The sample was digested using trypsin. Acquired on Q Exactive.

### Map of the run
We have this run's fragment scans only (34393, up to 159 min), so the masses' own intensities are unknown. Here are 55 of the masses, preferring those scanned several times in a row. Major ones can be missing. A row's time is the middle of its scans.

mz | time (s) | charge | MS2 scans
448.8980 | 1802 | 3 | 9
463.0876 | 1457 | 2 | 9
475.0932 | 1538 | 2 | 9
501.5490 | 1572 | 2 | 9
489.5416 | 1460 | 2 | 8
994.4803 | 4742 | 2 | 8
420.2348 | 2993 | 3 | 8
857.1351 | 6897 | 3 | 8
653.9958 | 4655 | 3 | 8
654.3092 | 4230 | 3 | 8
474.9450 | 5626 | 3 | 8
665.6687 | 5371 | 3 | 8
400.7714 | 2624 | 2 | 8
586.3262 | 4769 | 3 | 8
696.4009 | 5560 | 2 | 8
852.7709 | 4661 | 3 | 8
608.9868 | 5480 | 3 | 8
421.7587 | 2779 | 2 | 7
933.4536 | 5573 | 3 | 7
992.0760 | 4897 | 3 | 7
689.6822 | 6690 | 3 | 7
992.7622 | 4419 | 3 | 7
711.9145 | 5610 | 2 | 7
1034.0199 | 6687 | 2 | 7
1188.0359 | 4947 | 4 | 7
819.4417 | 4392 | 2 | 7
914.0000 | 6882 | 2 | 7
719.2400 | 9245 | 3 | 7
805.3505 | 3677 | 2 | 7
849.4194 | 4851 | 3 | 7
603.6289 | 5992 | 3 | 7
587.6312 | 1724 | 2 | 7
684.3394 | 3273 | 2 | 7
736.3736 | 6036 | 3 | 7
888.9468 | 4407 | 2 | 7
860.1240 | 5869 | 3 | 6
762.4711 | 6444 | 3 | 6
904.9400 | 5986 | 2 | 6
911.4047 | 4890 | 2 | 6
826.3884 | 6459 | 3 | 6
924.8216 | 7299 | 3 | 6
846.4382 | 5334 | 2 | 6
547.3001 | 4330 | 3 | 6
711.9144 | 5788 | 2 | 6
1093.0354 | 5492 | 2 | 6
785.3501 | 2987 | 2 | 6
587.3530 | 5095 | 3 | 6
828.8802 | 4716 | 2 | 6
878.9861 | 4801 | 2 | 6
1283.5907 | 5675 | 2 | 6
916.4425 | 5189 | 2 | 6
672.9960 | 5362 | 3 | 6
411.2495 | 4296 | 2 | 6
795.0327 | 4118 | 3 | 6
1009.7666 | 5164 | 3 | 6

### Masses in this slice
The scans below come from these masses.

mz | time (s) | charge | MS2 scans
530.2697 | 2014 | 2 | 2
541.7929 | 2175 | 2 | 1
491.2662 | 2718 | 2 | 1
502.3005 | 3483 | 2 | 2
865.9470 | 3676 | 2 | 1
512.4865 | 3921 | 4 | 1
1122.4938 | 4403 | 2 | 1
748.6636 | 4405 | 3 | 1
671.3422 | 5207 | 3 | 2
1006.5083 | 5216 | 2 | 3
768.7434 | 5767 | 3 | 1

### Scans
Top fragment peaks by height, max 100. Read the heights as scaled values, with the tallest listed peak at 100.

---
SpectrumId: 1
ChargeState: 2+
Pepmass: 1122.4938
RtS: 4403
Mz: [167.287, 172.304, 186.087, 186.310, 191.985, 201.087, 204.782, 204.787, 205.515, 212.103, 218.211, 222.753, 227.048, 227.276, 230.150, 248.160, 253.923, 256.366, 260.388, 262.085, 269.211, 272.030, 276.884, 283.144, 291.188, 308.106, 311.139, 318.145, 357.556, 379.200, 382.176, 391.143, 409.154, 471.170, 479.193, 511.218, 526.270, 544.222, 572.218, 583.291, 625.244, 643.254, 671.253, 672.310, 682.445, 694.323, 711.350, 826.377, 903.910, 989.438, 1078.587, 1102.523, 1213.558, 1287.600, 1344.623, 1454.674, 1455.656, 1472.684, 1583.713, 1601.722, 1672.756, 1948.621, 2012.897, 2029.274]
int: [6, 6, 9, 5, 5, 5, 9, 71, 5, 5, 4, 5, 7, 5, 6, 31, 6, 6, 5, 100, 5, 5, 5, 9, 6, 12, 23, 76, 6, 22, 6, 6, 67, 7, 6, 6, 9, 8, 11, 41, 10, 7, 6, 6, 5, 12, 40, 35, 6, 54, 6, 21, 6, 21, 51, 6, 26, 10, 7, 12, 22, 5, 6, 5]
Best candidate: TC(+57.02)FYAEQGGQIYDQGFMTK
Match probability: 99%
Peak identities: internal-QG = 186.087; internal-AE = 201.087; y2-H2O = 230.150; y2 = 248.160; b2 = 262.085; internal-FY-CO = 283.144; internal-C(+57.02)F = 308.106; internal-FY = 311.139; y3 = 379.200; internal-FYA = 382.176; b3-H2O = 391.143; b3 = 409.154; internal-C(+57.02)FY = 471.170; internal-FYAE = 511.218; y4 = 526.270; a4 = 544.222; b4 = 572.218; y5 = 583.291; b5-H2O = 625.244; b5 = 643.254; y6-NH3 = 694.323; y6 = 711.350; y7 = 826.377; y8 = 989.438; y9 = 1102.523; y10-NH3 = 1213.558; y11 = 1287.600; y12 = 1344.623; y13-H2O = 1454.674; y13-NH3 = 1455.656; y13 = 1472.684; y14-H2O = 1583.713; y14 = 1601.722; y15 = 1672.756

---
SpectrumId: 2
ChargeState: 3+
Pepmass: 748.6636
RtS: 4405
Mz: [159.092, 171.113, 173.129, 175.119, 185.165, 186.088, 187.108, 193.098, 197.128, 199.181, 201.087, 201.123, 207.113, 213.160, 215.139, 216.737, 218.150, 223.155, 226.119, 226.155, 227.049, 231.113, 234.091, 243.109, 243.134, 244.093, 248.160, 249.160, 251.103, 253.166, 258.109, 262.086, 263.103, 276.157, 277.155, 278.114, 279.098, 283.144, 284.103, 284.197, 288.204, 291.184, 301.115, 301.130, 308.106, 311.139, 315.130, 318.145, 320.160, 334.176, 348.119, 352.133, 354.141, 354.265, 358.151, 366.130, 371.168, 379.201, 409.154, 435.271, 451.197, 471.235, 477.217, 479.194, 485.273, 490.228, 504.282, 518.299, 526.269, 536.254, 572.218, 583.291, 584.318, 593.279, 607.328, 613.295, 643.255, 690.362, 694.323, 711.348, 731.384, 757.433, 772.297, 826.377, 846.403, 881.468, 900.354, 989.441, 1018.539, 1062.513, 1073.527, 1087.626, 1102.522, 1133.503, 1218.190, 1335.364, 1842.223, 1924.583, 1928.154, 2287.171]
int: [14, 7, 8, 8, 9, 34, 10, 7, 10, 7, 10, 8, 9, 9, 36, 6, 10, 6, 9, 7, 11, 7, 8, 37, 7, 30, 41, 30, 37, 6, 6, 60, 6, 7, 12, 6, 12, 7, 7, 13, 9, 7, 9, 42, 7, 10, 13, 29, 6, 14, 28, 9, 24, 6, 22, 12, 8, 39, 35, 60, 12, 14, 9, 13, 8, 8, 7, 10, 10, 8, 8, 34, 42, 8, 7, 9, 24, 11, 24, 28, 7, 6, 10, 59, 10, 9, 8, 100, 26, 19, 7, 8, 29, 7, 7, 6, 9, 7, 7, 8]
Same neutral mass as scan 1, at another charge and at about the same time. The peaks in common include scan 1's y2, y3, y4, y5, y6, y7, y8 and y9.
Best candidate: TC(+57.02)FYAEQGGQIYDQGFMTK
Match probability: 99%
Peak identities: a2 = 234.091; internal-QGG = 243.109; y2 = 248.160; b2 = 262.086; y5-H2O(2+) = 283.144; internal-DQG = 301.115; internal-EQG = 315.130; internal-QGGQ = 371.168; y3 = 379.201; b3 = 409.154; y4 = 526.269; b4 = 572.218; y5 = 583.291; b5 = 643.255; y6-NH3 = 694.323; y6 = 711.348; b6 = 772.297; y7 = 826.377; b7 = 900.354; y8 = 989.441; y9 = 1102.522

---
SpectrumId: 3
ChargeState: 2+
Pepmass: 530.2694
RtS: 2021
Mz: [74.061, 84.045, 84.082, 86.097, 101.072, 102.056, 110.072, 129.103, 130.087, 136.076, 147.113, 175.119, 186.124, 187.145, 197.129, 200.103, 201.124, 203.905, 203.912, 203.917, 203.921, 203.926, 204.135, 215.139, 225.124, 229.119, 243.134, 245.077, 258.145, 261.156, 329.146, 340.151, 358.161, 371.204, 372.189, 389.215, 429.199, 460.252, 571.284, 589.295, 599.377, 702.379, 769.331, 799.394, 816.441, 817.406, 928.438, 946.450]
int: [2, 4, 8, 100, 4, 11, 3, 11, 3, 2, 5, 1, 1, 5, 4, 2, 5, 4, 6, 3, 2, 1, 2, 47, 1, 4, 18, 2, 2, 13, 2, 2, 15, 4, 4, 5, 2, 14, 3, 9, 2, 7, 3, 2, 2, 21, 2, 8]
Best candidate: LEDLEAQGGK
Match probability: 99%
Peak identities: Imm-E-H2O = 84.045; Imm-K-NH3 = 84.082; Imm-L/I = 86.097; Imm-Q = 101.072; Imm-E = 102.056; y1-H2O = 129.103; y1-NH3 = 130.087; y1 = 147.113; y2-H2O = 186.124; internal-AQ = 200.103; internal-DL-CO = 201.124; y2 = 204.135; a2 = 215.139; b2-H2O = 225.124; internal-DL = 229.119; b2 = 243.134; internal-ED = 245.077; y3 = 261.156; internal-EAQ = 329.146; b3-H2O = 340.151; b3 = 358.161; y4-H2O = 371.204; y4-NH3 = 372.189; y4 = 389.215; internal-DLEA = 429.199; y5 = 460.252; y6-H2O = 571.284; y6 = 589.295; y7 = 702.379; y8 = 817.406; y9-H2O = 928.438; y9 = 946.450

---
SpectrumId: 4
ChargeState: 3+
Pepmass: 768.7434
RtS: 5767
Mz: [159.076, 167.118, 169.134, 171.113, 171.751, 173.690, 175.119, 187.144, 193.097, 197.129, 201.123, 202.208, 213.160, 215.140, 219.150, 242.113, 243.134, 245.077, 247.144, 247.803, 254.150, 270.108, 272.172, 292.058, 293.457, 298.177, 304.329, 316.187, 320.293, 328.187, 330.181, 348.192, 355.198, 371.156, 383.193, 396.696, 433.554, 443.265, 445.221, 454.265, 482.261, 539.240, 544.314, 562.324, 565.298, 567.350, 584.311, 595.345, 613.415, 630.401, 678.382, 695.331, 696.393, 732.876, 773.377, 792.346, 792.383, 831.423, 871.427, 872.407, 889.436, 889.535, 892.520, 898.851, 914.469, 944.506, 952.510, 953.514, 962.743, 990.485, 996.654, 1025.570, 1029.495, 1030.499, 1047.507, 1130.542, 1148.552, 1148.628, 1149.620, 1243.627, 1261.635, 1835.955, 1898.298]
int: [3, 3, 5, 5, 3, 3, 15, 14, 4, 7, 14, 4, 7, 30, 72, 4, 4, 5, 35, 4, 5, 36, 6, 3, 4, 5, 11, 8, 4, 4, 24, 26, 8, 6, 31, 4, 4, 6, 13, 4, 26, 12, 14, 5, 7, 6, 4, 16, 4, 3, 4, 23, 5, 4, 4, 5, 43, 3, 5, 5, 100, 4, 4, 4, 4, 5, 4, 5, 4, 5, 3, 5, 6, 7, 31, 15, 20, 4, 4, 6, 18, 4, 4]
Best candidate: FVTLTPGDLVITGTPPGVGC(+57.02)FR
Match probability: 99%
Peak identities: internal-TG = 159.076; y1 = 175.119; internal-TL-CO = 187.144; internal-TL-H2O = 197.129; internal-VT = 201.123; internal-LV = 213.160; internal-TL = 215.140; a2 = 219.150; b2 = 247.144; internal-PGV = 254.150; internal-PGD = 270.108; internal-TLT-H2O = 298.177; internal-TLT = 316.187; internal-DLV = 328.187; b3-H2O = 330.181; b3 = 348.192; internal-TPGD = 371.156; internal-PGDL = 383.193; y7(2+) = 396.696; b4-H2O = 443.265; y8(2+) = 445.221; internal-PGDLV = 482.261; y4 = 539.240; b5-H2O = 544.314; b5 = 562.324; internal-PGDLVI = 595.345; y6 = 695.331; y7 = 792.383; b8 = 831.423; y8-NH3 = 872.407; y8 = 889.436; b9 = 944.506; y9 = 990.485; b10-H2O = 1025.570; y10-H2O = 1029.495; y10-H2O 13C = 1030.499; y10 = 1047.507; y11-H2O = 1130.542; y11 = 1148.552; y12-H2O = 1243.627; y12 = 1261.635

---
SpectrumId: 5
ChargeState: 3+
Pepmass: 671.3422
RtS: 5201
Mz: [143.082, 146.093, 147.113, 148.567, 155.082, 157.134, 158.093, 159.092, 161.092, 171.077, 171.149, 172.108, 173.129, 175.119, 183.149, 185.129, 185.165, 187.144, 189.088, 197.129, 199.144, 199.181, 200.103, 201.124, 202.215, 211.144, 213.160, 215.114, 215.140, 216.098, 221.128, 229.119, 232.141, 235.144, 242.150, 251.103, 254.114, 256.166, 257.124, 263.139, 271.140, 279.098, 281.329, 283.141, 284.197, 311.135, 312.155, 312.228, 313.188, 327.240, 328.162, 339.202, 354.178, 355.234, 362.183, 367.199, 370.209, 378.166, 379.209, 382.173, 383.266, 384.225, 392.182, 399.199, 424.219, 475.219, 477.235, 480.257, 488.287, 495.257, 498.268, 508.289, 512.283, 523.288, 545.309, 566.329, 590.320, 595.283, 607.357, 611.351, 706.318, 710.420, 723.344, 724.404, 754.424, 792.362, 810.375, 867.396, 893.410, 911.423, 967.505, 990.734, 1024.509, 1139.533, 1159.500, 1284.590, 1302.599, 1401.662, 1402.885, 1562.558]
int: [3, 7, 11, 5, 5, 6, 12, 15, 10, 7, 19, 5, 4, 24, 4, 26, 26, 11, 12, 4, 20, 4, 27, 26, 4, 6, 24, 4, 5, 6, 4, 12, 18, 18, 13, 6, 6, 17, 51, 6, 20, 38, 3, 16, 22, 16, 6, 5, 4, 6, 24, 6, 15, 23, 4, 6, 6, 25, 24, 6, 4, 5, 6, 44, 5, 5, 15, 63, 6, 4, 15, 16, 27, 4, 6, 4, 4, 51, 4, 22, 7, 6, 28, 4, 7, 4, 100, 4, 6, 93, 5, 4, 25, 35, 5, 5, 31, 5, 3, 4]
Best candidate: GAQAAIVVYDITSQDTFGR
Match probability: 99%
Peak identities: internal-AA = 143.082; internal-AI-CO = 157.134; y1-NH3 = 158.093; internal-TS-CO = 161.092; internal-TS-H2O = 171.077; internal-VV-CO = 171.149; internal-AQ-CO = 172.108; y1 = 175.119; internal-AI = 185.129; internal-IV-CO = 185.165; internal-IT-CO = 187.144; internal-TS = 189.088; internal-IT-H2O = 197.129; internal-VV = 199.144; internal-AQ = 200.103; internal-DI-CO = 201.124; internal-IV = 213.160; y2-NH3 = 215.114; internal-IT = 215.140; internal-SQ = 216.098; internal-DI = 229.119; y2 = 232.141; internal-VY-CO = 235.144; internal-YD-CO = 251.103; internal-AAI = 256.166; b3 = 257.124; internal-VY = 263.139; internal-AQA = 271.140; internal-YD = 279.098; internal-AIV = 284.197; b4-NH3 = 311.135; internal-IVV = 312.228; b4 = 328.162; internal-AAIV = 355.234; y3-NH3 = 362.183; internal-VYD = 378.166; y3 = 379.209; b5-NH3 = 382.173; internal-AIVV = 383.266; internal-QAAI = 384.225; internal-YDI = 392.182; b5 = 399.199; internal-VVYD = 477.235; y4 = 480.257; b6-NH3 = 495.257; b6 = 512.283; y5 = 595.283; b7 = 611.351; y6-NH3 = 706.318; b8 = 710.420; y6 = 723.344; y7-H2O = 792.362; y7 = 810.375; y8-H2O = 893.410; y8 = 911.423; y9 = 1024.509; y10 = 1139.533; y11-H2O = 1284.590; y11 = 1302.599; y12 = 1401.662

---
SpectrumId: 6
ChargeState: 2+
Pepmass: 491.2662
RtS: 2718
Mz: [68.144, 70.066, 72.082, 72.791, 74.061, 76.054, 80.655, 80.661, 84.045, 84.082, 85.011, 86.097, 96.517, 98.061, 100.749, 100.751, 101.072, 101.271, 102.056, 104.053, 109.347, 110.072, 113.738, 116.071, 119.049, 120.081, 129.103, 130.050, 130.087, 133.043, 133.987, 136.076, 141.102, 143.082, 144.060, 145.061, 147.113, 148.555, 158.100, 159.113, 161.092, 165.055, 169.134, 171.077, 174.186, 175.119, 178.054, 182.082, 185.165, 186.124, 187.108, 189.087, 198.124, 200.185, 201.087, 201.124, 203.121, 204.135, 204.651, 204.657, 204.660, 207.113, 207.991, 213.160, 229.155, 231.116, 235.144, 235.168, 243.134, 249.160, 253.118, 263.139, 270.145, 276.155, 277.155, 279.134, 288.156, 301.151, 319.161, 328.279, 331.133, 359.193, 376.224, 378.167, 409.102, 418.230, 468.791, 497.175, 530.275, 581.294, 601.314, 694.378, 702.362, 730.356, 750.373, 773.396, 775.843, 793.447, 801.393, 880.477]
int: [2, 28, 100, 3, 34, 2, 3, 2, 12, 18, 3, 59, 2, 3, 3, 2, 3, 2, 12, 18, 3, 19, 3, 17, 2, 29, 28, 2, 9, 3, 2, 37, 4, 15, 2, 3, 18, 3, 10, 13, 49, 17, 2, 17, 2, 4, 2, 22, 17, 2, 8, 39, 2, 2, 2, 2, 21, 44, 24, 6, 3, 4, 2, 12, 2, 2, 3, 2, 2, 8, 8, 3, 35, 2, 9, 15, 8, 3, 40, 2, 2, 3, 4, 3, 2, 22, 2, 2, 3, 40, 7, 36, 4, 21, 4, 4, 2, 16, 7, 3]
Best candidate: TSVLYVDGK
Match probability: 99%
Peak identities: Imm-V = 72.082; a1 = 74.061; Imm-K-NH3 = 84.082; Imm-L/I = 86.097; y1-H2O = 129.103; y1-NH3 = 130.087; Imm-Y = 136.076; y1 = 147.113; a2 = 161.092; b2-H2O = 171.077; internal-VL-CO = 185.165; y2-H2O = 186.124; y2-NH3 = 187.108; b2 = 189.087; y2 = 204.135; internal-VL = 213.160; internal-YV-CO = 235.144; internal-LY-CO = 249.160; internal-YV = 263.139; b3-H2O = 270.145; internal-LY = 277.155; b3 = 288.156; y3-H2O = 301.151; y3 = 319.161; internal-VLY = 376.224; internal-YVD = 378.167; y4 = 418.230; y5 = 581.294; y6 = 694.378; y7 = 793.447; y8 = 880.477

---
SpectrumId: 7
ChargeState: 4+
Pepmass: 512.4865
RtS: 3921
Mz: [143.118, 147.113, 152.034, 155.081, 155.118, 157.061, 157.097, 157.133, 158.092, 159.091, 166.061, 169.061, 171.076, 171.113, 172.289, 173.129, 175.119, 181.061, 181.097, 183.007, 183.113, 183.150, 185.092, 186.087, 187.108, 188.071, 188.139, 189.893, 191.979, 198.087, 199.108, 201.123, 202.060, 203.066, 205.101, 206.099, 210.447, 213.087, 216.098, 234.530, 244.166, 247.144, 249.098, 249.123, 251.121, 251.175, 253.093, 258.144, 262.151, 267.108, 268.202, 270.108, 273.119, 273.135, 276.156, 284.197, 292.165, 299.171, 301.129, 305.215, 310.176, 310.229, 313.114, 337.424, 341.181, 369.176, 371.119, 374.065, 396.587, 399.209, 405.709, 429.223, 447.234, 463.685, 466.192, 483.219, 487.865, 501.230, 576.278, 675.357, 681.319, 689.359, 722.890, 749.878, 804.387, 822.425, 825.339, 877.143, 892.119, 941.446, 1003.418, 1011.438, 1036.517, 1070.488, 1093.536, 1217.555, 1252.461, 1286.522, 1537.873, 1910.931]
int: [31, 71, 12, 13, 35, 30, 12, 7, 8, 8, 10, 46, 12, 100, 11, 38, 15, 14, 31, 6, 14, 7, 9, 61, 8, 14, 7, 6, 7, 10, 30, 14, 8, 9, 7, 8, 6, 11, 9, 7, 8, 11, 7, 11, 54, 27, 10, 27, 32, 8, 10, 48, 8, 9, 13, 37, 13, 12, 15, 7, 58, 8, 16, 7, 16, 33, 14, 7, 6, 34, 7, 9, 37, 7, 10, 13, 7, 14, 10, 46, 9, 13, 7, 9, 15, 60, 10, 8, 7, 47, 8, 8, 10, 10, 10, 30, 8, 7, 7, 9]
Best candidate: LGQSDPTMFEHDLEHYK
Match probability: 99%
Peak identities: a2 = 143.118; y1 = 147.113; b2 = 171.113; internal-GQS = 273.119; y2-H2O = 292.165; b3 = 299.171; y2 = 310.176; b4-NH3 = 369.176; y3-H2O = 429.223; y3 = 447.234; b5-H2O = 483.219; b5 = 501.230; y4 = 576.278; b7-H2O = 681.319; y5 = 689.359; y6 = 804.387; y7 = 941.446; y8 = 1070.488; y9 = 1217.555

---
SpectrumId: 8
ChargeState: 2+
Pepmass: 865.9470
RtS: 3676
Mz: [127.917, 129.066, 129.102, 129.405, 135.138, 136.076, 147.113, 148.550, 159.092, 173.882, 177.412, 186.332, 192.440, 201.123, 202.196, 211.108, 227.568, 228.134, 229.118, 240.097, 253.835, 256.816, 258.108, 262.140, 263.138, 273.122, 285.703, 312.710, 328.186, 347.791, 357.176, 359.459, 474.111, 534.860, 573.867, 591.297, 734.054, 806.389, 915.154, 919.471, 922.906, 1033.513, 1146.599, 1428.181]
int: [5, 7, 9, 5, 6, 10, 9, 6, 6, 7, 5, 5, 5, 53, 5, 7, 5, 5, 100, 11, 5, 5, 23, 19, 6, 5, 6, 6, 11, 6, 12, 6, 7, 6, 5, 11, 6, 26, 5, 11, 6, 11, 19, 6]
Best candidate: VEVEQLNLSQETVDK
Match probability: 99%
Peak identities: y1-H2O = 129.102; y1 = 147.113; a2 = 201.123; b2-H2O = 211.108; internal-LN = 228.134; b2 = 229.118; internal-EQ-H2O = 240.097; internal-EQ = 258.108; y2 = 262.140; b3 = 328.186; internal-VEQ = 357.176; y5 = 591.297; y7 = 806.389; y8 = 919.471; y9 = 1033.513; y10 = 1146.599

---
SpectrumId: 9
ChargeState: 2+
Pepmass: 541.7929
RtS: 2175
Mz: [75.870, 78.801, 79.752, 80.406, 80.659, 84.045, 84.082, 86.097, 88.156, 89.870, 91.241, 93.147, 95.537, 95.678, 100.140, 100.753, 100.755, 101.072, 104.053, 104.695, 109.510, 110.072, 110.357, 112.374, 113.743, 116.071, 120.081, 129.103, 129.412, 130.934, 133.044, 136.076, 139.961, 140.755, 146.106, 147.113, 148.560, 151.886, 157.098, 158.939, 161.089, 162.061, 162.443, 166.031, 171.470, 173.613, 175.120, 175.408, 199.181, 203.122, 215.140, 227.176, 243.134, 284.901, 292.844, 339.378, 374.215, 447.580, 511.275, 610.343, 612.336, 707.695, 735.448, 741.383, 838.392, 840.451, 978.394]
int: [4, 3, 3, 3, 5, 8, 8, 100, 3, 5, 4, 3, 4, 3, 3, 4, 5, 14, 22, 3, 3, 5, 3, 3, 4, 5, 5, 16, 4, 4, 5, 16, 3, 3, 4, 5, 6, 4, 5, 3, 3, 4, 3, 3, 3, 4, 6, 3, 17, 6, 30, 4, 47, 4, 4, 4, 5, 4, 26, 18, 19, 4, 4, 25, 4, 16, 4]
Best candidate: LEVMVHQAR
Match probability: 99%
Peak identities: Imm-E-H2O = 84.045; Imm-L/I = 86.097; Imm-Q = 101.072; Imm-M = 104.053; Imm-H = 110.072; y1 = 175.120; a2 = 215.140; b2 = 243.134; y3 = 374.215; y4 = 511.275; y5 = 610.343; y6 = 741.383; y7 = 840.451

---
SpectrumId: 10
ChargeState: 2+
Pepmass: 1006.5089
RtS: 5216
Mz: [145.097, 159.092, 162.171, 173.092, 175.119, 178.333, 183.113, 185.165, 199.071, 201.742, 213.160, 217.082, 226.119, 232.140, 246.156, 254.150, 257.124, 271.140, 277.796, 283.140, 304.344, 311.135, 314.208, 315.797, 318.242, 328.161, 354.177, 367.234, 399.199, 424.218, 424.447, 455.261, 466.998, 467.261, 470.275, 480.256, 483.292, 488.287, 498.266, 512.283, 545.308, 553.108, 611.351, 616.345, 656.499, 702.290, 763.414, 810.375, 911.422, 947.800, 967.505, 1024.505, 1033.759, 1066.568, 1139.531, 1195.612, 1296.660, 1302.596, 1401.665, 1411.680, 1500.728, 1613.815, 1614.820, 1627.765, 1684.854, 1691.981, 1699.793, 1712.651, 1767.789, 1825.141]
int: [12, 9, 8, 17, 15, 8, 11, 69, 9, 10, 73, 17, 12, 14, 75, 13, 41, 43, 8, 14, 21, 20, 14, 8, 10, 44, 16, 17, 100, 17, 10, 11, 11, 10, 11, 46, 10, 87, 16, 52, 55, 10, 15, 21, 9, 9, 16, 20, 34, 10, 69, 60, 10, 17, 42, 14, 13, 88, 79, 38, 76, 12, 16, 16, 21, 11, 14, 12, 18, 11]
Same neutral mass as scan 5, at another charge and at about the same time. Recurring here: scan 5's y2, y4, y7, y8, y9, y10, y11 and y12.
Best candidate: GAQAAIVVYDITSQDTFGR
Match probability: 99%
Peak identities: y1 = 175.119; internal-IV-CO = 185.165; internal-DT-H2O = 199.071; internal-IV = 213.160; internal-DT = 217.082; y2 = 232.140; b3 = 257.124; internal-AQA = 271.140; b4-NH3 = 311.135; b4 = 328.161; b5 = 399.199; y4 = 480.256; b6 = 512.283; b7 = 611.351; y7 = 810.375; y8 = 911.422; y9 = 1024.505; y10 = 1139.531; y11 = 1302.596; y12 = 1401.665; y13 = 1500.728; y14 = 1613.815; y14 13C = 1614.820; y15 = 1684.854

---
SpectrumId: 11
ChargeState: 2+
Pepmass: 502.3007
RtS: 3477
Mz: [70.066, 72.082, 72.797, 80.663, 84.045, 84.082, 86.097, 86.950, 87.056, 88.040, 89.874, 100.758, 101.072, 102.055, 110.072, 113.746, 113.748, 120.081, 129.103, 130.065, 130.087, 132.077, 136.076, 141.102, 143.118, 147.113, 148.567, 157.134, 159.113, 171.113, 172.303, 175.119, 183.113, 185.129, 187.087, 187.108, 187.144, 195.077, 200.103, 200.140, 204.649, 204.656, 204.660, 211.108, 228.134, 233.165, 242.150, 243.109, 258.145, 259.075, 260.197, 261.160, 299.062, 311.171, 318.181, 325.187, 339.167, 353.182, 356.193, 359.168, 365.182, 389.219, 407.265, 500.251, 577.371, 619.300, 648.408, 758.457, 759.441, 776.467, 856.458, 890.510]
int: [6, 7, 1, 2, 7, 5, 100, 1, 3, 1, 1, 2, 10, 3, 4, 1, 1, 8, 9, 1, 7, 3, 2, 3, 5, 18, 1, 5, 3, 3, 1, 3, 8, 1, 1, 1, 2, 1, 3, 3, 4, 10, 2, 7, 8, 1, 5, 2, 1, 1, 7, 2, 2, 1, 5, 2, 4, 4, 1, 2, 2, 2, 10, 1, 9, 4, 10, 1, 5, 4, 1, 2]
Best candidate: LNQAGIFIK
Match probability: 99%
Peak identities: Imm-Q-NH3 = 84.045; Imm-K-NH3 = 84.082; Imm-L/I = 86.097; Imm-N = 87.056; Imm-Q = 101.072; Imm-F = 120.081; y1-H2O = 129.103; y1-NH3 = 130.087; internal-GI-CO = 143.118; y1 = 147.113; internal-GI = 171.113; internal-QA = 200.103; a2 = 200.140; b2-NH3 = 211.108; b2 = 228.134; internal-IF-CO = 233.165; internal-AGI = 242.150; internal-NQ = 243.109; y2 = 260.197; internal-IF = 261.160; internal-GIF = 318.181; b3-NH3 = 339.167; b3 = 356.193; internal-AGIF = 389.219; y3 = 407.265; y5 = 577.371; y6 = 648.408; y7-NH3 = 759.441; y7 = 776.467; y8 = 890.510

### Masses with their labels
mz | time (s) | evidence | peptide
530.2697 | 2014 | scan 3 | LEDLEAQGGK
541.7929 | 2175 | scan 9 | LEVMVHQAR
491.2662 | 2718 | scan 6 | TSVLYVDGK
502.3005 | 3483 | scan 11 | LNQAGIFIK
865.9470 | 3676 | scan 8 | VEVEQLNLSQETVDK
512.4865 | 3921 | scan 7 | LGQSDPTMFEHDLEHYK
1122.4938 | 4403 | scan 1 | TC(+57.02)FYAEQGGQIYDQGFMTK
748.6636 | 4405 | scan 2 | TC(+57.02)FYAEQGGQIYDQGFMTK
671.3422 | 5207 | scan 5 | GAQAAIVVYDITSQDTFGR
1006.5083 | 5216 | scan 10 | GAQAAIVVYDITSQDTFGR
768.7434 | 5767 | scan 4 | FVTLTPGDLVITGTPPGVGC(+57.02)FR